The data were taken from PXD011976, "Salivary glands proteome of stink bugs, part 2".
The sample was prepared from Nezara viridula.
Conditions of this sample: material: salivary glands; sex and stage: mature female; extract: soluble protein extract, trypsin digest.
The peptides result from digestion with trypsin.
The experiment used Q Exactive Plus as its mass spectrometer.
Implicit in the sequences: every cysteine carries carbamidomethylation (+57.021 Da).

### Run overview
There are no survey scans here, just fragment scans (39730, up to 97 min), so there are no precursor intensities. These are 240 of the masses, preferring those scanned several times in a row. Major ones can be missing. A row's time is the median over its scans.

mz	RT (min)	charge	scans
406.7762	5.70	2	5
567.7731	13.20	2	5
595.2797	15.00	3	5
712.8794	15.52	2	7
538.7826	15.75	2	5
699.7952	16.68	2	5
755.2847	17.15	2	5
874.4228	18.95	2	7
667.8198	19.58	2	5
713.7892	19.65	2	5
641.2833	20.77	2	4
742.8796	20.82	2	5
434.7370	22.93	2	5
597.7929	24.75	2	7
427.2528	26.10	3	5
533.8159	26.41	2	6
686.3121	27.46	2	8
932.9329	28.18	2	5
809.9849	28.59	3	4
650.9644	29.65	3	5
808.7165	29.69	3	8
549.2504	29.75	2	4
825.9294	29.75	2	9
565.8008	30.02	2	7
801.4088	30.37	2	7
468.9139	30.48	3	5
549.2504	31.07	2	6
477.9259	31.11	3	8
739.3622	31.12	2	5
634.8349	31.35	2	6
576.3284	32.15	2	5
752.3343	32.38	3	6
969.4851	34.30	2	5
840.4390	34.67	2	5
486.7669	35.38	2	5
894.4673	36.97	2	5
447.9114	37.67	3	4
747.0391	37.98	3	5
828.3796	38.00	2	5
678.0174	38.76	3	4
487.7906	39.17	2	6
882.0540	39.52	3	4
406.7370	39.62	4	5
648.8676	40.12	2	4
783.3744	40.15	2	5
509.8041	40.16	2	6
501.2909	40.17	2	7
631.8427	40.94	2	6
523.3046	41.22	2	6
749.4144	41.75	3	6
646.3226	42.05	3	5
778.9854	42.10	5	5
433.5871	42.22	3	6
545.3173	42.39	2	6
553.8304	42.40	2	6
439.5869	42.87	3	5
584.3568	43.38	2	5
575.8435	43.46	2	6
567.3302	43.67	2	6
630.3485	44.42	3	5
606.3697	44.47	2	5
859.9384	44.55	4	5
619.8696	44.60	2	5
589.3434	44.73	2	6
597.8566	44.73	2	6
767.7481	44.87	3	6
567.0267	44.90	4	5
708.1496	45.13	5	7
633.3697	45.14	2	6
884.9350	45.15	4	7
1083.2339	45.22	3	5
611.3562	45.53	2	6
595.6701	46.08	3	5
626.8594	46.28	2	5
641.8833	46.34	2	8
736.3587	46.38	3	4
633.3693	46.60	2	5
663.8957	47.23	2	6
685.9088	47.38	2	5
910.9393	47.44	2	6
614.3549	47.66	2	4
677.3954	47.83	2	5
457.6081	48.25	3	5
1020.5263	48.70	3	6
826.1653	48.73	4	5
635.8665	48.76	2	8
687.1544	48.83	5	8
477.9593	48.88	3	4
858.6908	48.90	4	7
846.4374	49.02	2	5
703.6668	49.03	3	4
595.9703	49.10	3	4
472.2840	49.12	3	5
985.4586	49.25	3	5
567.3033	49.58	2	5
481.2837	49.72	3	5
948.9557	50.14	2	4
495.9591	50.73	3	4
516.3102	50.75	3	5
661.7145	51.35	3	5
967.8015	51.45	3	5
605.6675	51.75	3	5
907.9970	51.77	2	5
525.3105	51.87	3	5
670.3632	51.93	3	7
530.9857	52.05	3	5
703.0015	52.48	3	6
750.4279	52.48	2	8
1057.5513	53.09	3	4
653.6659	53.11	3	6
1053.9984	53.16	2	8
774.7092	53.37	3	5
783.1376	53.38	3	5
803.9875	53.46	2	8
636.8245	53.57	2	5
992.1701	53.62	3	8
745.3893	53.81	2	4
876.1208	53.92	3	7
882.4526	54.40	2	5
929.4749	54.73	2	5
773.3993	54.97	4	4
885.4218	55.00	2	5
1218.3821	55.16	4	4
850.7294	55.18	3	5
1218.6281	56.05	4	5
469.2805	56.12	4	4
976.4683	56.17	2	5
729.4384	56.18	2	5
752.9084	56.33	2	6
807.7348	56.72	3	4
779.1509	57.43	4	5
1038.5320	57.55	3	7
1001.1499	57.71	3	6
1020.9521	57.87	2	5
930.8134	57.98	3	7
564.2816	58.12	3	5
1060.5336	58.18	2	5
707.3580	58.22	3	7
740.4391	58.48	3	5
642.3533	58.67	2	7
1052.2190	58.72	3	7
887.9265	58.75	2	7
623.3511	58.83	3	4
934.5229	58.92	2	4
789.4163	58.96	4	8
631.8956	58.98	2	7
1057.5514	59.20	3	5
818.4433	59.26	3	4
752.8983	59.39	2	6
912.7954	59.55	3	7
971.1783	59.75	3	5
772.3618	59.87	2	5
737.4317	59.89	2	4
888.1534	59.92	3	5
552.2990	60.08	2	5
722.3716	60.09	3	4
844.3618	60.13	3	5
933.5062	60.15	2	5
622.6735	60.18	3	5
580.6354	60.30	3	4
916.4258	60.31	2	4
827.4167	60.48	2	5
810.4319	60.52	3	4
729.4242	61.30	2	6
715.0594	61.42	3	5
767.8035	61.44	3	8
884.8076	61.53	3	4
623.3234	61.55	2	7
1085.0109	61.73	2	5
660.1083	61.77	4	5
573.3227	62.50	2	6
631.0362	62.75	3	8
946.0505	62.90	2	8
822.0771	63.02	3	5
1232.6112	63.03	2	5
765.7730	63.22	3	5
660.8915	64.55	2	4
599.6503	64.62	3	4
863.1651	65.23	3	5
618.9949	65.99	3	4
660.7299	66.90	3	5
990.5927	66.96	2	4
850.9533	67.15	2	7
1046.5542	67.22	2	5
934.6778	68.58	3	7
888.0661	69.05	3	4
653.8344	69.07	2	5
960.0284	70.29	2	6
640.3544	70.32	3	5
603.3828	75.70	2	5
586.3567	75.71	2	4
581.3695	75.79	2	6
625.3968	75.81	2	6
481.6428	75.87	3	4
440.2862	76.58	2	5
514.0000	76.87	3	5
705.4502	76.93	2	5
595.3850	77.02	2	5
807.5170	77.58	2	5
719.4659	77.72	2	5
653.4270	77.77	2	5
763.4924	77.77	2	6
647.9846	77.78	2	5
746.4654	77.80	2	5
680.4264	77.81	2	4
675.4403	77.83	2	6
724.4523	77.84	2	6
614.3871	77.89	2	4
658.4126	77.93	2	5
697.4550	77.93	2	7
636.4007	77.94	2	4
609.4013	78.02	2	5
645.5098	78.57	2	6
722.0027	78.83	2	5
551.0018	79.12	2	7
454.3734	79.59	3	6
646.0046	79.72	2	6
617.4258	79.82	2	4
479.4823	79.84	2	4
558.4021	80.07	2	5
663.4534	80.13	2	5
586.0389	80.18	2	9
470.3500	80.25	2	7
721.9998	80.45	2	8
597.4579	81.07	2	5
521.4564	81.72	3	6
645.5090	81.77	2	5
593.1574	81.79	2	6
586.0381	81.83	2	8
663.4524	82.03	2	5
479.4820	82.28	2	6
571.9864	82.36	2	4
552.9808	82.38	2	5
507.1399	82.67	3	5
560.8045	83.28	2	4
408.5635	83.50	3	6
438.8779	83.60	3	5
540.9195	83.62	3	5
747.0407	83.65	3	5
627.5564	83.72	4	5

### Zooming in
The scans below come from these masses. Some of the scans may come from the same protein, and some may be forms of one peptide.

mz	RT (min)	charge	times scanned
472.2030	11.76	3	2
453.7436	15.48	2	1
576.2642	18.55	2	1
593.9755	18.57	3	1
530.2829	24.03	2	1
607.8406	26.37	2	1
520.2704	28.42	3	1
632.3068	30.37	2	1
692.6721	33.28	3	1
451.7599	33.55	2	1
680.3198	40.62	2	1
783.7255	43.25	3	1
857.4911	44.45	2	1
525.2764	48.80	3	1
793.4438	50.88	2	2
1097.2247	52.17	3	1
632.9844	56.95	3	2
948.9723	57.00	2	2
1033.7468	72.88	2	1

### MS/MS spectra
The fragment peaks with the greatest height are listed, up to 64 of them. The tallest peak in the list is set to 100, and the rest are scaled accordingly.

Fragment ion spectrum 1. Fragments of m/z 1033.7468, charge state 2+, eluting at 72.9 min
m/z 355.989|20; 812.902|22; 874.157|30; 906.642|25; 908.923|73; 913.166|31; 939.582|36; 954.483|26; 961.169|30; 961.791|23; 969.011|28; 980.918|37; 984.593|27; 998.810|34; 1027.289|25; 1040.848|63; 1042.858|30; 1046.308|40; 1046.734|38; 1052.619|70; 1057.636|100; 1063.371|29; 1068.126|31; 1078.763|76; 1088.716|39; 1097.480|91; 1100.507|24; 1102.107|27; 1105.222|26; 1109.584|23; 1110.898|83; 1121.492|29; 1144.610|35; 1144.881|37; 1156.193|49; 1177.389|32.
Candidates: not identified

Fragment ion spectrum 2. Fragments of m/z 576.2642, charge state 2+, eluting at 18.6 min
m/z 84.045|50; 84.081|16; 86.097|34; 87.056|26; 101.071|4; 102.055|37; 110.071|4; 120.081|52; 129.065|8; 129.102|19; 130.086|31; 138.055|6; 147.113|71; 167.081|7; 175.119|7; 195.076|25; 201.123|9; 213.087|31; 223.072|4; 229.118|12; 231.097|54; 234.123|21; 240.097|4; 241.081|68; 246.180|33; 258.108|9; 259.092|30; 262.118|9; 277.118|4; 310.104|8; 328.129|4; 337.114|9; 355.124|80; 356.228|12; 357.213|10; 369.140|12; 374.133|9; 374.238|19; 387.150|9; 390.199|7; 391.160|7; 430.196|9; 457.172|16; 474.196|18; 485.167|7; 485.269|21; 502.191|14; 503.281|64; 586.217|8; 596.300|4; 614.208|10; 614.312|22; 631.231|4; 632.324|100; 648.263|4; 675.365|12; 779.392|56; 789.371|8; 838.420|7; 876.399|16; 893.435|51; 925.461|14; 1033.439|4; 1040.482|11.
Candidates: {"EENFEEQVK": "almost certain, 99%"}
From: Tropomyosin (NEZAVI_LOCUS12627, A0A9P0HK91)
Annotated peaks: y1 (147.11) | y2 (246.18) | y3 (374.24) | y4 (503.28) | y5 (632.32) | y6 (779.39) | y6^2 (390.20) | y7 (893.44) | b2 (259.09) | y1-18 (129.10) | y1-17 (130.09) | y3-18 (356.23) | y3-17 (357.21) | y4-18 (485.27) | y5-18 (614.31) | b2-18 (241.08) | b3-18 (355.12) | b4-18 (502.19) | b5-18 (631.23) | a1 (102.06) | a2 (231.10) | int. NF-28 (234.12) | int. EQ-18 (240.10) | int. EQ (258.11) | int. NF (262.12) | int. FE (277.12) | int. EEQ-18 (369.14) | int. EEQ (387.15) | int. ENF (391.16) | immonium E-18 (84.05) | immonium K-17 (84.08) | immonium N (87.06) | immonium Q (101.07) | immonium F (120.08)

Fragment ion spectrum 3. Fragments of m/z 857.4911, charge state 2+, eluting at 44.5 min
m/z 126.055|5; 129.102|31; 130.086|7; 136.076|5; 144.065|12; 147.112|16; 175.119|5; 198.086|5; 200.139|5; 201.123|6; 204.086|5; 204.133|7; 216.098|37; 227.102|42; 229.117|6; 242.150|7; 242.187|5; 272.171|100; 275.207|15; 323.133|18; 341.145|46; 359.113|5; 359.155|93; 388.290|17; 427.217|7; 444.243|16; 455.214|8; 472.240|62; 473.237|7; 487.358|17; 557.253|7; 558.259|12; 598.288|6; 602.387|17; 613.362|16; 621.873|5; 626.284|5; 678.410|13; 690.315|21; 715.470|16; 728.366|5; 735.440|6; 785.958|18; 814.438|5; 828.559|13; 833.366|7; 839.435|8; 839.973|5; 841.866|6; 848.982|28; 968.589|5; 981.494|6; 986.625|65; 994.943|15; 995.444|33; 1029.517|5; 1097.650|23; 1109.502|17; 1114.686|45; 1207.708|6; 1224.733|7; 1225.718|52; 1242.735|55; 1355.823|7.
Candidates: {"(+42.01)-TTNIQQGTLLDVLKK": "almost certain, 99%"}
From: Tropomyosin (NEZAVI_LOCUS12627, A0A9P0HK91)
Annotated peaks: y1 (147.11) | y2 (275.21) | y3 (388.29) | y4 (487.36) | y5 (602.39) | y6 (715.47) | y7 (828.56) | y9 (986.63) | y10 (1114.69) | y11 (1242.74) | y11^2 (621.87) | y12 (1355.82) | y12^2 (678.41) | y13^2 (735.44) | y14^2 (785.96) | b1 (144.07) | b3 (359.16) | b4 (472.24) | b6 (728.37) | y1-18 (129.10) | y1-17 (130.09) | y10-17 (1097.65) | y11-18 (1224.73) | y11-17 (1225.72) | y11-17^2 (613.36) | b2-18 (227.10) | b3-18 (341.15) | b4-17 (455.21) | b9-18 (981.49) | a4 (444.24) | prec-17^2 (848.98) | int. TN-18 (198.09) | int. LD-28 (201.12) | int. TN (216.10) | int. LD (229.12) | int. IQ (242.15) | int. LK (242.19)

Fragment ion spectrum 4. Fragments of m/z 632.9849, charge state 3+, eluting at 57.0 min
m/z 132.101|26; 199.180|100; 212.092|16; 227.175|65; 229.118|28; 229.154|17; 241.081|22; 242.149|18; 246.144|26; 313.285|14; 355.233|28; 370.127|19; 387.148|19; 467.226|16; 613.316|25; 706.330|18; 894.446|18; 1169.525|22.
Candidates: {"LLQEEMEATLHDIQNI": "highly likely, 90%"}
From: a variant or close relative of Tropomyosin (NEZAVI_LOCUS12627, A0A9P0HK91)
Annotated peaks: y1 (132.10) | y2 (246.14) | b2 (227.18) | b3 (355.23) | b5 (613.32) | y2-17 (229.12) | a2 (199.18) | int. LQ (242.15) | int. QEE (387.15) | int. TLHD (467.23)

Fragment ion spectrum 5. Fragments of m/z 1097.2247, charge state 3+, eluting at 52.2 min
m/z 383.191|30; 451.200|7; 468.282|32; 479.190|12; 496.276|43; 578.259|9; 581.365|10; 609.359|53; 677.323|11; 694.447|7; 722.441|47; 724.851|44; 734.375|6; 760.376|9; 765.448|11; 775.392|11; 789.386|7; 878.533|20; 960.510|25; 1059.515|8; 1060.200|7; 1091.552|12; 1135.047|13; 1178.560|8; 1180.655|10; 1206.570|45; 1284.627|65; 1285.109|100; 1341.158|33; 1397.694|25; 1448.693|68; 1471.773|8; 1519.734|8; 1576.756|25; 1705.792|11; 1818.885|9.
Candidates: {"LPDGLLIGVGSSAYQIEGAPFEDGKGESVIDR": "highly likely, 90%"}
From: Uncharacterized protein (NEZAVI_LOCUS10987, A0A9P0MR99)
Annotated peaks: y7 (775.39) | y9 (960.51) | y13 (1448.69) | y13^2 (724.85) | y14 (1519.73) | y14^2 (760.38) | y15 (1576.76) | y16 (1705.79) | y17 (1818.89) | y23^2 (1206.57) | y26^2 (1341.16) | y27^2 (1397.69) | b4 (383.19) | b5 (496.28) | b6 (609.36) | b7 (722.44) | b9 (878.53) | b13 (1180.66) | b15 (1471.77) | a5 (468.28) | a6 (581.37) | a7 (694.45) | prec-17^3 (1091.55)

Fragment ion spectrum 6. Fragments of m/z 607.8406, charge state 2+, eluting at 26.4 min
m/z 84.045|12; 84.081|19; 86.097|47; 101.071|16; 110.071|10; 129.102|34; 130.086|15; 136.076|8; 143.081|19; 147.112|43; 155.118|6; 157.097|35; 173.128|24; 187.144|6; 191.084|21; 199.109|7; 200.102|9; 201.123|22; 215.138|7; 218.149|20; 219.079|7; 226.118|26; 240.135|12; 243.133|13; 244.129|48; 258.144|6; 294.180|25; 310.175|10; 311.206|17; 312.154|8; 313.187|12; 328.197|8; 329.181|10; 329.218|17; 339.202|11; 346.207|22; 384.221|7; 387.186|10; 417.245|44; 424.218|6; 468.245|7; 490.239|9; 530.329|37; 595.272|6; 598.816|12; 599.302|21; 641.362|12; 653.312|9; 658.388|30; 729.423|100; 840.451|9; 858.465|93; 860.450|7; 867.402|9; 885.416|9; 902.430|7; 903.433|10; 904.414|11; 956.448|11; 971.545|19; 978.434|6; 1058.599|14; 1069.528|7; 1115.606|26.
Candidates: {"VGSLEAQLAQAK": "almost certain, 99%"}
From: Tropomyosin (NEZAVI_LOCUS12627, A0A9P0HK91)
Annotated peaks: y1 (147.11) | y2 (218.15) | y3 (346.21) | y4 (417.25) | y5 (530.33) | y6 (658.39) | y7 (729.42) | y8 (858.47) | y9 (971.55) | y11 (1115.61) | b2 (157.10) | b3 (244.13) | y1-17 (130.09) | y2-17 (201.12) | y3-18 (328.20) | y3-17 (329.18) | y6-17 (641.36) | y8-18 (840.45) | b3-18 (226.12) | b4-18 (339.20) | b5-18 (468.25) | a2 (129.10) | int. AQ (200.10) | int. LE-28 (215.14) | int. GSL-18 (240.14) | int. LE (243.13) | int. GSL (258.14) | int. AQL (313.19) | int. AQLA (384.22) | int. GSLE (387.19) | immonium E-18 (84.05) | immonium K-17 (84.08) | immonium L/I (86.10) | immonium Q (101.07)

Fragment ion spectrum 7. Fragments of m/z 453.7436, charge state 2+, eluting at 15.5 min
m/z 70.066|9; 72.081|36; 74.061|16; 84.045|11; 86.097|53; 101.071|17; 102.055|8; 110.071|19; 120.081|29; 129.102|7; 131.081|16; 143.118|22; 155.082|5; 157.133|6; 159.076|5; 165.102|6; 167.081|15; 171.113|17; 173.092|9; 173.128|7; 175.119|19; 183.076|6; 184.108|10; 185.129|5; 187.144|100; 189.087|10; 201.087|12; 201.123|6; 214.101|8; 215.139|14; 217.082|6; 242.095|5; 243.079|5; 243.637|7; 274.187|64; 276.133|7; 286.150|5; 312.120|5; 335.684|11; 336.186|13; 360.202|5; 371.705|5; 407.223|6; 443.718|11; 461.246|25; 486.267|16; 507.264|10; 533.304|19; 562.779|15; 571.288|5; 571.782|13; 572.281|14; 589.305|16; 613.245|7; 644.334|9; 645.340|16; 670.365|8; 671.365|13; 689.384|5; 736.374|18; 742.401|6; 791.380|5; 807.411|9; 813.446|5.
Candidates: {"VAFQTANR": "almost certain, 99%"}
From: Transmembrane protein 256 homolog (NEZAVI_LOCUS8462, A0A9P0HBI6)
Annotated peaks: y1 (175.12) | y3 (360.20) | y4 (461.25) | y5 (589.31) | y6 (736.37) | y7 (807.41) | b2 (171.11) | y5-17 (572.28) | y5-18^2 (286.15) | a2 (143.12) | immonium V (72.08) | immonium T (74.06) | immonium Q-17 (84.05) | immonium Q (101.07) | immonium F (120.08)

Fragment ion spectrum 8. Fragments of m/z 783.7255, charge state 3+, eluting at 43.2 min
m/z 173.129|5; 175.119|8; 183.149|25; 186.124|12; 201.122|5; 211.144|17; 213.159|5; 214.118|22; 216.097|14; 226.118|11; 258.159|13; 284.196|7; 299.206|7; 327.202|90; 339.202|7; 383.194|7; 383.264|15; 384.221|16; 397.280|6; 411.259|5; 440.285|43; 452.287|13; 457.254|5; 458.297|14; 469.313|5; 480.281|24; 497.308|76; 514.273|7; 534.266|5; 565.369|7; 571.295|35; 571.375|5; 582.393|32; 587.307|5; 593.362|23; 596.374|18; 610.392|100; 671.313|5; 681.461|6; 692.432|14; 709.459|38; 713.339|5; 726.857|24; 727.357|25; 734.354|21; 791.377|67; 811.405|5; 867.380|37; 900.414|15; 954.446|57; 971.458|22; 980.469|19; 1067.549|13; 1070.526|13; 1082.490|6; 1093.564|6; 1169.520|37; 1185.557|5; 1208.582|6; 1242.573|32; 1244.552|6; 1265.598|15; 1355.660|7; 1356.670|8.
Candidates: {"WVTVNEPQLISQYGYGGGPQR": "almost certain, 99%"}
From: Uncharacterized protein (NEZAVI_LOCUS10987, A0A9P0MR99)
Annotated peaks: y1 (175.12) | y4 (457.25) | y5 (514.27) | y6 (571.30) | y7 (734.35) | y8 (791.38) | y9 (954.45) | y10 (1082.49) | y11 (1169.52) | b9 (1067.55) | y12-17 (1265.60) | a2 (258.16) | int. PQL (339.20) | int. PQLI (452.29)
Probably mixed in: LPIGDVATQYFADR [z=2] - b2 (211.14) | y5 (671.31) | y7 (900.41) | y8 (971.46) | y9 (1070.53) | y10 (1185.56) | y11 (1242.57) | y12 (1355.66)

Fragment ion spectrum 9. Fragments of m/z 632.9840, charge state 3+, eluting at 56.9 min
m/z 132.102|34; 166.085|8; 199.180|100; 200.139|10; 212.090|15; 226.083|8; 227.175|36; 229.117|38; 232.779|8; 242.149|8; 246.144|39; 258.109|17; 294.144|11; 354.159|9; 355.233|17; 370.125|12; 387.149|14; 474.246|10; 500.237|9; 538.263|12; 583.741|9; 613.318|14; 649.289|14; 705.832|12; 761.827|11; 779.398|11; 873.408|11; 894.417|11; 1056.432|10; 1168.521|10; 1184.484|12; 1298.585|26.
Same precursor as scan 4 and at about the same time. Shared peaks include that scan's b2, b3, b5, y1 and y2.
Candidates: {"LLQEEMEATLHDIQNI": "highly likely, 90%"}
From: a variant or close relative of Tropomyosin (NEZAVI_LOCUS12627, A0A9P0HK91)
Annotated peaks: y1 (132.10) | y2 (246.14) | b2 (227.18) | b3 (355.23) | b5 (613.32) | b7 (873.41) | b12^2 (705.83) | y2-17 (229.12) | a2 (199.18) | int. LQ (242.15) | int. QE (258.11) | int. QEE (387.15) | int. LQEE (500.24)

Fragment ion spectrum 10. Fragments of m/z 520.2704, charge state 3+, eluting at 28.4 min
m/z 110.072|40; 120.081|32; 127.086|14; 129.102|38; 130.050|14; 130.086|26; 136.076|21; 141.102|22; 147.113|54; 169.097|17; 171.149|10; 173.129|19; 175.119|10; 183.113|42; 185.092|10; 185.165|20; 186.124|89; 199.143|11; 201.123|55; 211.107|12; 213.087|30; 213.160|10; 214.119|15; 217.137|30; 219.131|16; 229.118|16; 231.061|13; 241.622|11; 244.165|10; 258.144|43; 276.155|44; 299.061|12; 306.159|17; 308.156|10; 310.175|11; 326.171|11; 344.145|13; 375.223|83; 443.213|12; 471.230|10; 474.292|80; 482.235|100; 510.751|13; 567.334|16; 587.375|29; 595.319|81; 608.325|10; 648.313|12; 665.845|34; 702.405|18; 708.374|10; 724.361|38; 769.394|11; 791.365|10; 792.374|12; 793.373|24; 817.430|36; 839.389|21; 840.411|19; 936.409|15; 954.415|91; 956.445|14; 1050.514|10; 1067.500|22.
Candidates: {"EVDRLEDDLVVEK": "almost certain, 99%"}
From: Tropomyosin (NEZAVI_LOCUS12627, A0A9P0HK91)
Annotated peaks: y1 (147.11) | y2 (276.16) | y3 (375.22) | y4 (474.29) | y5 (587.38) | y6 (702.41) | y7 (817.43) | y11^2 (665.85) | b2 (229.12) | b3 (344.15) | y1-18 (129.10) | y1-17 (130.09) | y2-18 (258.14) | b2-18 (211.11) | b4-18 (482.24) | b4-18^2 (241.62) | b5-18 (595.32) | b6-18 (724.36) | b7-18 (839.39) | b8-18 (954.42) | b9-18 (1067.50) | a2 (201.12) | int. VV-28 (171.15) | int. LV-28 (185.17) | int. VV (199.14) | int. LV (213.16) | int. DD (231.06) | int. DDLV (443.21)

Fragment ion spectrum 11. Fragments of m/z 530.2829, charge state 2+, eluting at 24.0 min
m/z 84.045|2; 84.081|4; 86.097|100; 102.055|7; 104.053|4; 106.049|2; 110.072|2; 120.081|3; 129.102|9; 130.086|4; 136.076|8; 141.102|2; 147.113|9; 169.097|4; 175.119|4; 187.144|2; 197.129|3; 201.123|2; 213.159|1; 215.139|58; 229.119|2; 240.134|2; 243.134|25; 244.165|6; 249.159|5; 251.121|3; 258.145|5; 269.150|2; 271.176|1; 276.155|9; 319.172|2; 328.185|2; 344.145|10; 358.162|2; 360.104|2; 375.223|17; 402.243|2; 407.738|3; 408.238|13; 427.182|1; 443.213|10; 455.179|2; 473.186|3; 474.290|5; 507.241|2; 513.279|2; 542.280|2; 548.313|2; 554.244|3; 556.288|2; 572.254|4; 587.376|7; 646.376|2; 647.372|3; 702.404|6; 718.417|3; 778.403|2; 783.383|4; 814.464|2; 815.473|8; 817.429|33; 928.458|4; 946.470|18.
Compared with scan 10, the neutral mass is about 499.24 Da lighter. Recurring here: that scan's y1, y2, y3, y4, y5, y6 and y7.
Candidates: {"LEDDLVVEK": "almost certain, 99%"}
From: Tropomyosin (NEZAVI_LOCUS12627, A0A9P0HK91)
Annotated peaks: y1 (147.11) | y2 (276.16) | y3 (375.22) | y4 (474.29) | y5 (587.38) | y6 (702.40) | y7 (817.43) | y8 (946.47) | b2 (243.13) | b3 (358.16) | b4 (473.19) | y1-18 (129.10) | y1-17 (130.09) | y2-18 (258.15) | y8-18 (928.46) | b4-18 (455.18) | a2 (215.14) | int. DL-28 (201.12) | int. LV (213.16) | int. DL (229.12) | int. DLV (328.19) | int. DDL (344.15) | int. EDD (360.10) | int. DDLV (443.21) | immonium E-18 (84.05) | immonium K-17 (84.08) | immonium L/I (86.10) | immonium E (102.06)

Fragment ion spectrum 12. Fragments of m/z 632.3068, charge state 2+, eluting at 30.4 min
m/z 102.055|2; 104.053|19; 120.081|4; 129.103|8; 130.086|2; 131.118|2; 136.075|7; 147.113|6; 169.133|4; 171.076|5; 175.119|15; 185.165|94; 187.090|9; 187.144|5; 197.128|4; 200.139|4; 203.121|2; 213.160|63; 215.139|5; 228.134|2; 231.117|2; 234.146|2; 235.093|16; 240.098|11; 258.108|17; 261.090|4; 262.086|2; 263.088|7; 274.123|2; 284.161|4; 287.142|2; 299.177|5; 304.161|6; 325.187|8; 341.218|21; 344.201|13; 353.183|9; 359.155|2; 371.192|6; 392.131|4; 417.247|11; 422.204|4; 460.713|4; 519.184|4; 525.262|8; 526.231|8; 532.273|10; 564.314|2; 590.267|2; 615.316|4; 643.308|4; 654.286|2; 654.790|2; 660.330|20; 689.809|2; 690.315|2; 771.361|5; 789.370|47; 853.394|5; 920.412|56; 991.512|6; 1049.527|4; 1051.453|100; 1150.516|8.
Candidates: {"LVMMEQDLER": "almost certain, 99%"}
From: Tropomyosin (NEZAVI_LOCUS12627, A0A9P0HK91)
Annotated peaks: y1 (175.12) | y2 (304.16) | y3 (417.25) | y4 (532.27) | y5 (660.33) | y6 (789.37) | y7 (920.41) | y7^2 (460.71) | y8 (1051.45) | y8^2 (526.23) | y9 (1150.52) | b2 (213.16) | b3 (344.20) | y5-17 (643.31) | y6-18 (771.36) | a2 (185.17) | int. VM-28 (203.12) | int. VM (231.12) | int. MM-28 (235.09) | int. EQ-18 (240.10) | int. EQ (258.11) | int. ME (261.09) | int. MM (263.09) | int. MME (392.13) | immonium E (102.06) | immonium M (104.05)

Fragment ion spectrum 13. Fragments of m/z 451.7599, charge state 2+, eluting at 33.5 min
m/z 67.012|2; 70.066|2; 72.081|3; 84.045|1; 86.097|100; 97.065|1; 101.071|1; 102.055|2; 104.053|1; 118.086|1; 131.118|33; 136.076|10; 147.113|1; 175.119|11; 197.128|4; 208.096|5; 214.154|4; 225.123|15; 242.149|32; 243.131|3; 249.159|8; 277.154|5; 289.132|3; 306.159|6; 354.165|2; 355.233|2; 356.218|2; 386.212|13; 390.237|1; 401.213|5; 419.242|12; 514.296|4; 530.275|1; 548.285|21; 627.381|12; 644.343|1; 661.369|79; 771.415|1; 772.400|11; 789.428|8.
Candidates: {"LQLEIMR": "almost certain, 99%"}
From: Tropomyosin (NEZAVI_LOCUS12627, A0A9P0HK91)
Annotated peaks: y1 (175.12) | y2 (306.16) | y3 (419.24) | y4 (548.29) | y5 (661.37) | y6 (789.43) | b2 (242.15) | b3 (355.23) | y2-17 (289.13) | y4-18 (530.28) | y5-17 (644.34) | y6-18 (771.42) | y6-17 (772.40) | y6-18^2 (386.21) | b2-17 (225.12) | a2 (214.15) | int. LE (243.13) | int. LEI (356.22) | immonium E-18 (84.05) | immonium L/I (86.10) | immonium Q (101.07) | immonium E (102.06) | immonium M (104.05)

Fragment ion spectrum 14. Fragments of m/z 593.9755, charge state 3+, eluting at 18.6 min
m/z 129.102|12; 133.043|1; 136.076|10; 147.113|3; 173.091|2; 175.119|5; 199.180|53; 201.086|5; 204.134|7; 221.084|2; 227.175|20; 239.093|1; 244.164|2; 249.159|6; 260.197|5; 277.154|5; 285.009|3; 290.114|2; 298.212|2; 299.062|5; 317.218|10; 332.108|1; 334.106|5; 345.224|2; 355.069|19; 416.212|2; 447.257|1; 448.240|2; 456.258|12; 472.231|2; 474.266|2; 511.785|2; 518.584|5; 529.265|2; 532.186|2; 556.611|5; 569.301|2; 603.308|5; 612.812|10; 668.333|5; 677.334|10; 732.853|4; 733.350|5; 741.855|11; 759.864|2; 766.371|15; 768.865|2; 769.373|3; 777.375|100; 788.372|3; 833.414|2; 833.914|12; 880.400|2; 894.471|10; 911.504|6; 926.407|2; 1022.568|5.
Candidates: {"LIAEESDKKYEEVAR": "almost certain, 99%"}
From: Tropomyosin (NEZAVI_LOCUS12627, A0A9P0HK91)
Annotated peaks: y1 (175.12) | y3 (345.22) | y4 (474.27) | y5 (603.31) | y6 (766.37) | y7 (894.47) | y8 (1022.57) | y8^2 (511.79) | y9^2 (569.30) | y10^2 (612.81) | y11^2 (677.33) | y12^2 (741.86) | y13^2 (777.38) | y13^3 (518.58) | y14^2 (833.91) | b2 (227.18) | b3 (298.21) | y4-18 (456.26) | y11-18^2 (668.33) | y12-18^2 (732.85) | y12-17^2 (733.35) | y13-17^2 (768.87) | a2 (199.18) | int. AE-28 (173.09) | int. AE (201.09) | int. ESD (332.11) | immonium Y (136.08) | y13-17^2+i (769.37)

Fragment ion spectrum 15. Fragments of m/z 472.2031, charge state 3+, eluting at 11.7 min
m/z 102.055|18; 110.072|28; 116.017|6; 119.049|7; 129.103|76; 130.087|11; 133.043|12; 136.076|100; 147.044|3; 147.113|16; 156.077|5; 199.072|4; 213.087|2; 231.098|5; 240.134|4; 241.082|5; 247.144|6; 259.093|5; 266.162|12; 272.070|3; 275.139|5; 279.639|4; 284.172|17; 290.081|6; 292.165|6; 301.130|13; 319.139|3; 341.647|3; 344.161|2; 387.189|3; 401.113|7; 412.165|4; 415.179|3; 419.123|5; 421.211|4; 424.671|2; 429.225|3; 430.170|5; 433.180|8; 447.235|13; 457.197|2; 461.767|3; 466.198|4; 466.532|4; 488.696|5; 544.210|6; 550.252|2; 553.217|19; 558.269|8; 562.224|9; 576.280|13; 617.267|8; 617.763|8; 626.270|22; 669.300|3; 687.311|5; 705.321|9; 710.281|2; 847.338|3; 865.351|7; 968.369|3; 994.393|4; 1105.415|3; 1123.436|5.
Candidates: {"YKEECEEYHK": "almost certain, 99%"}
From: Tropomyosin (NEZAVI_LOCUS12627, A0A9P0HK91)
Annotated peaks: y1 (147.11) | y2 (284.17) | y3 (447.24) | y4 (576.28) | y5 (705.32) | y6 (865.35) | y6^2 (433.18) | y7 (994.39) | y8 (1123.44) | y8^2 (562.22) | y9^2 (626.27) | b2 (292.17) | b3 (421.21) | b4 (550.25) | b5 (710.28) | b7 (968.37) | y1-18 (129.10) | y1-17 (130.09) | y2-18 (266.16) | y3-18 (429.23) | y4-18 (558.27) | y4-18^2 (279.64) | y5-18 (687.31) | y5-18^2 (344.16) | y6-18 (847.34) | y6-17^2 (424.67) | y7-18^2 (488.70) | y8-18^2 (553.22) | y9-18^2 (617.27) | y9-17^2 (617.76) | b2-17 (275.14) | prec-18^3 (466.20) | prec-17^3 (466.53) | int. EE-28 (231.10) | int. EE-18 (241.08) | int. EE (259.09) | int. EC-18 (272.07) | int. EC (290.08) | int. YH (301.13) | int. KEE (387.19) | int. EEC-18 (401.11) | int. EYH-18 (412.17) | int. EEC (419.12) | int. EYH (430.17) | immonium E (102.06) | immonium H (110.07) | immonium C(cam) (133.04) | immonium Y (136.08)

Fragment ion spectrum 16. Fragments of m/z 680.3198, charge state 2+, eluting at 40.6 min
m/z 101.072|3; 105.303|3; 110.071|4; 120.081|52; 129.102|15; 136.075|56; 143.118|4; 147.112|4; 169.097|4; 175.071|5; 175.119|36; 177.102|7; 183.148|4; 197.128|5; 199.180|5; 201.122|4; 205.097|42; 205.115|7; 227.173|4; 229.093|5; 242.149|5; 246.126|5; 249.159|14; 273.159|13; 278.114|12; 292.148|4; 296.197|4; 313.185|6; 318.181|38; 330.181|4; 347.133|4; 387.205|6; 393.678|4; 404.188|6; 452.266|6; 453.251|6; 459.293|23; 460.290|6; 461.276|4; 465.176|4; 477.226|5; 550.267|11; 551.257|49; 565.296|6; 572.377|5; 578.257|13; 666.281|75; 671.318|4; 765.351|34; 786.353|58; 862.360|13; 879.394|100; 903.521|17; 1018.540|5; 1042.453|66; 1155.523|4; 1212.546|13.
Candidates: {"FGLYNVDFNDR": "almost certain, 99%"}
From: Uncharacterized protein (NEZAVI_LOCUS10987, A0A9P0MR99)
Annotated peaks: y1 (175.12) | y3 (404.19) | y4 (551.26) | y5 (666.28) | y6 (765.35) | y7 (879.39) | y8 (1042.45) | b2 (205.10) | b3 (318.18) | y7-17 (862.36) | b5-17 (578.26) | a2 (177.10) | prec-18^2 (671.32) | int. YN (278.11) | immonium F (120.08) | immonium Y (136.08)

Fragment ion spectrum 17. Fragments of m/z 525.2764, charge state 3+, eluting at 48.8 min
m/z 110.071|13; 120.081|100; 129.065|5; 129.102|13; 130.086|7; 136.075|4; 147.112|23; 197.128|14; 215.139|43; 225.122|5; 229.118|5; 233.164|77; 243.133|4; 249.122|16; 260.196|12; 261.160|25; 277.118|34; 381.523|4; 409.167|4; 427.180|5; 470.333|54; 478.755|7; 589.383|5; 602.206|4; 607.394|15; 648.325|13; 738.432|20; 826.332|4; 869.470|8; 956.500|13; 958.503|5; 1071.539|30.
Candidates: {"LFEIDSMMHPLIK": "almost certain, 99%"}
From: Uncharacterized protein (NEZAVI_LOCUS10987, A0A9P0MR99)
Annotated peaks: y1 (147.11) | y2 (260.20) | y4 (470.33) | y5 (607.39) | y6 (738.43) | y7 (869.47) | y8 (956.50) | y8^2 (478.76) | y9 (1071.54) | b2 (261.16) | y1-18 (129.10) | y1-17 (130.09) | y11-18^2 (648.33) | a2 (233.16) | int. EI-28 (215.14) | int. EI-18 (225.12) | int. ID (229.12) | int. EI (243.13) | int. FE-28 (249.12) | int. FE (277.12) | immonium H (110.07) | immonium F (120.08)

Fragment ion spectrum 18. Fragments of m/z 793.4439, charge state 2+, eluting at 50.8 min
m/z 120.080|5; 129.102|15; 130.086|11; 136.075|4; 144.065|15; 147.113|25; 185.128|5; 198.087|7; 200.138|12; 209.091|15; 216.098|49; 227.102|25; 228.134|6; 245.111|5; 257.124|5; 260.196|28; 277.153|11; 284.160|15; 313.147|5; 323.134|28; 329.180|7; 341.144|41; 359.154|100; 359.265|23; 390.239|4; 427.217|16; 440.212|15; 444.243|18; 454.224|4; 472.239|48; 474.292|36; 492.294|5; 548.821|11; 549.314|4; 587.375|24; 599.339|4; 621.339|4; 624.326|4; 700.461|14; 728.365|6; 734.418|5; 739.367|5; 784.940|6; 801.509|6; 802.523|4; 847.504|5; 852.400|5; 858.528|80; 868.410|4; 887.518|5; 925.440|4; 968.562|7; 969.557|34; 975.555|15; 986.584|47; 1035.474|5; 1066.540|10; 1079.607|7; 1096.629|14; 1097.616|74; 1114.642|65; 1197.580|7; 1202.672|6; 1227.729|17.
Against scan 3, this peptide measures about 128.09 Da lighter. Recurring here: that scan's b1, b3, b4 and y1. Shifted by that mass: that scan's y3 to 260.20 (y2 here), y4 to 359.27 (y3 here), y5 to 474.29 (y4 here), y6 to 587.38 (y5 here), y7 to 700.46 (y6 here).
Candidates: {"(+42.01)-TTNIQQGTLLDVLK": "almost certain, 99%"}
From: Tropomyosin (NEZAVI_LOCUS12627, A0A9P0HK91)
Annotated peaks: y1 (147.11) | y2 (260.20) | y3 (359.27) | y4 (474.29) | y5 (587.38) | y6 (700.46) | y7 (801.51) | y8 (858.53) | y9 (986.58) | y10 (1114.64) | y11 (1227.73) | b1 (144.07) | b2 (245.11) | b3 (359.15) | b4 (472.24) | y1-18 (129.10) | y1-17 (130.09) | y9-17 (969.56) | y10-18 (1096.63) | y10-17 (1097.62) | y10-18^2 (548.82) | y10-17^2 (549.31) | b2-18 (227.10) | b3-18 (341.14) | b4-18 (454.22) | b8-18 (868.41) | a4 (444.24) | int. TN-18 (198.09) | int. NI-28 (200.14) | int. TN (216.10) | int. NI (228.13) | int. QQ (257.12) | int. TNI (329.18)

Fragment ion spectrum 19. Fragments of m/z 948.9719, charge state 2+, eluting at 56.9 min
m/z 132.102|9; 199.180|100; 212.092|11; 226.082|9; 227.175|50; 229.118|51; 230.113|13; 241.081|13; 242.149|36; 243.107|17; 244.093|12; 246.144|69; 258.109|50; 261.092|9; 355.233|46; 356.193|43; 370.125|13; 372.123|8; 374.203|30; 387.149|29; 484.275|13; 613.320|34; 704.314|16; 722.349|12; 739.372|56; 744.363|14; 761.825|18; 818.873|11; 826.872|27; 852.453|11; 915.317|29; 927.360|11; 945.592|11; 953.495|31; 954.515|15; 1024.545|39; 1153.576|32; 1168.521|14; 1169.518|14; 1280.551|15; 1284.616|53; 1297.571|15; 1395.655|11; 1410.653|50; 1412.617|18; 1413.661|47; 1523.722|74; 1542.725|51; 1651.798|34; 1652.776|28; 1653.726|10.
Same neutral mass as scan 9, in a different charge state and at about the same time. Shared peaks include that scan's b2, b3, b5, y1 and y2.
Candidates: {"LLQEEMEATLHDIQNI": "almost certain, 99%"}
From: a variant or close relative of Tropomyosin (NEZAVI_LOCUS12627, A0A9P0HK91)
Annotated peaks: y1 (132.10) | y2 (246.14) | y3 (374.20) | y6 (739.37) | y7 (852.45) | y8 (953.50) | y9 (1024.55) | y10 (1153.58) | y11 (1284.62) | y12 (1413.66) | y13 (1542.73) | b2 (227.18) | b3 (355.23) | b4 (484.28) | b5 (613.32) | b6 (744.36) | b12 (1410.65) | b13 (1523.72) | b14 (1651.80) | y2-17 (229.12) | y3-18 (356.19) | y6-17 (722.35) | y12-18 (1395.66) | y14-18 (1652.78) | y14-17 (1653.73) | y14-18^2 (826.87) | a2 (199.18) | int. QE-28 (230.11) | int. LQ (242.15) | int. QN (243.11) | int. QE (258.11) | int. EM (261.09) | int. QEE (387.15)

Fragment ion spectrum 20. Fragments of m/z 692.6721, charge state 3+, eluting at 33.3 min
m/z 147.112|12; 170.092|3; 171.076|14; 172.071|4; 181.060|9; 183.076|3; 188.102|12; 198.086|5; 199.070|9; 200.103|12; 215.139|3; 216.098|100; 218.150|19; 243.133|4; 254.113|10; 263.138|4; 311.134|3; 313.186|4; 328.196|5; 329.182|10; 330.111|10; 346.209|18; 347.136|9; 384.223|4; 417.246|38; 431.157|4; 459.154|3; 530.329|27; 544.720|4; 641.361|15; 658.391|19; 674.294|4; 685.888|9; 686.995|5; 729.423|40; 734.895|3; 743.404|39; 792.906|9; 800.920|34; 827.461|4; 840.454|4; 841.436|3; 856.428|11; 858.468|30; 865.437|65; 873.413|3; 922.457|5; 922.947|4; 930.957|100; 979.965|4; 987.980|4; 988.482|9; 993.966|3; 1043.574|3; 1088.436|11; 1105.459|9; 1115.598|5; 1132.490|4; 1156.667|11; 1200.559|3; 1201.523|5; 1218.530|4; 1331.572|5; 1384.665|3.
Relative to scan 6, this peptide measures about 861.33 Da heavier. Recurring here: scan 6's y2, y3, y4, y5, y6, y7, y8 and y11. Shifted by that mass: that scan's b3 to 1105.46 (b10 here).
Candidates: {"TNMEDDRVGSLEAQLAQAK": "almost certain, 99%"}
From: Tropomyosin (NEZAVI_LOCUS12627, A0A9P0HK91)
Annotated peaks: y1 (147.11) | y2 (218.15) | y3 (346.21) | y4 (417.25) | y5 (530.33) | y6 (658.39) | y7 (729.42) | y8 (858.47) | y11 (1115.60) | y13^2 (685.89) | y14^2 (743.40) | y15^2 (800.92) | y16^2 (865.44) | y17^2 (930.96) | y18^2 (987.98) | b2 (216.10) | b3 (347.14) | b10 (1105.46) | b11 (1218.53) | b12^2 (674.29) | y3-18 (328.20) | y3-17 (329.18) | y6-17 (641.36) | y8-18 (840.45) | y8-17 (841.44) | y14-17^2 (734.90) | y16-18^2 (856.43) | b2-18 (198.09) | b2-17 (199.07) | b3-17 (330.11) | b4-17 (459.15) | b10-17 (1088.44) | b10-17^2 (544.72) | b11-17 (1201.52) | a2 (188.10) | prec-17^3 (687.00) | int. AQ (200.10) | int. LE-28 (215.14) | int. LE (243.13) | int. AQL (313.19) | int. AQLA (384.22)

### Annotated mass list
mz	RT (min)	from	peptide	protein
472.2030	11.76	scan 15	YKEECEEYHK	Tropomyosin (A0A9P0HK91)
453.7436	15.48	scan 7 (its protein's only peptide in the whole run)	VAFQTANR	Transmembrane protein 256 homolog (A0A9P0HBI6) (rests on one peptide)
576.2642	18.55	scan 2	EENFEEQVK	Tropomyosin (A0A9P0HK91)
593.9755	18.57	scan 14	LIAEESDKKYEEVAR	Tropomyosin (A0A9P0HK91)
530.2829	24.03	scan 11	LEDDLVVEK	Tropomyosin (A0A9P0HK91)
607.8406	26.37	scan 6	VGSLEAQLAQAK	Tropomyosin (A0A9P0HK91)
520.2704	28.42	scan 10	EVDRLEDDLVVEK	Tropomyosin (A0A9P0HK91)
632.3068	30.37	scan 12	LVMMEQDLER	Tropomyosin (A0A9P0HK91)
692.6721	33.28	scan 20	TNMEDDRVGSLEAQLAQAK	Tropomyosin (A0A9P0HK91)
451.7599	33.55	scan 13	LQLEIMR	Tropomyosin (A0A9P0HK91)
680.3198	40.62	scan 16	FGLYNVDFNDR	Uncharacterized protein (A0A9P0MR99)
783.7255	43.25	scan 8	WVTVNEPQLISQYGYGGGPQR	Uncharacterized protein (A0A9P0MR99)
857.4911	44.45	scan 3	(+42.01)-TTNIQQGTLLDVLKK	Tropomyosin (A0A9P0HK91)
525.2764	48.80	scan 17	LFEIDSMMHPLIK	Uncharacterized protein (A0A9P0MR99)
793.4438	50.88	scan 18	(+42.01)-TTNIQQGTLLDVLK	Tropomyosin (A0A9P0HK91)
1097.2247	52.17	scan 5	LPDGLLIGVGSSAYQIEGAPFEDGKGESVIDR	Uncharacterized protein (A0A9P0MR99)
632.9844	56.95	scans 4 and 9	LLQEEMEATLHDIQNI	a variant or close relative of Tropomyosin (A0A9P0HK91)
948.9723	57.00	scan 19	LLQEEMEATLHDIQNI	a variant or close relative of Tropomyosin (A0A9P0HK91)
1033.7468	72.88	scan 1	unknown	-

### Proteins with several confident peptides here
- Scans 2, 3, 4, 6, 9, 10, 11, 12, 13, 14, 15, 18, 19 and 20: 12 peptides of Tropomyosin (NEZAVI_LOCUS12627, A0A9P0HK91) or of its close relatives.
- Scans 5, 8, 16 and 17: 4 peptides of Uncharacterized protein (NEZAVI_LOCUS10987, A0A9P0MR99). These scans cover residues 51-82, 208-228, 302-314 and 485-495 of its 519 residues.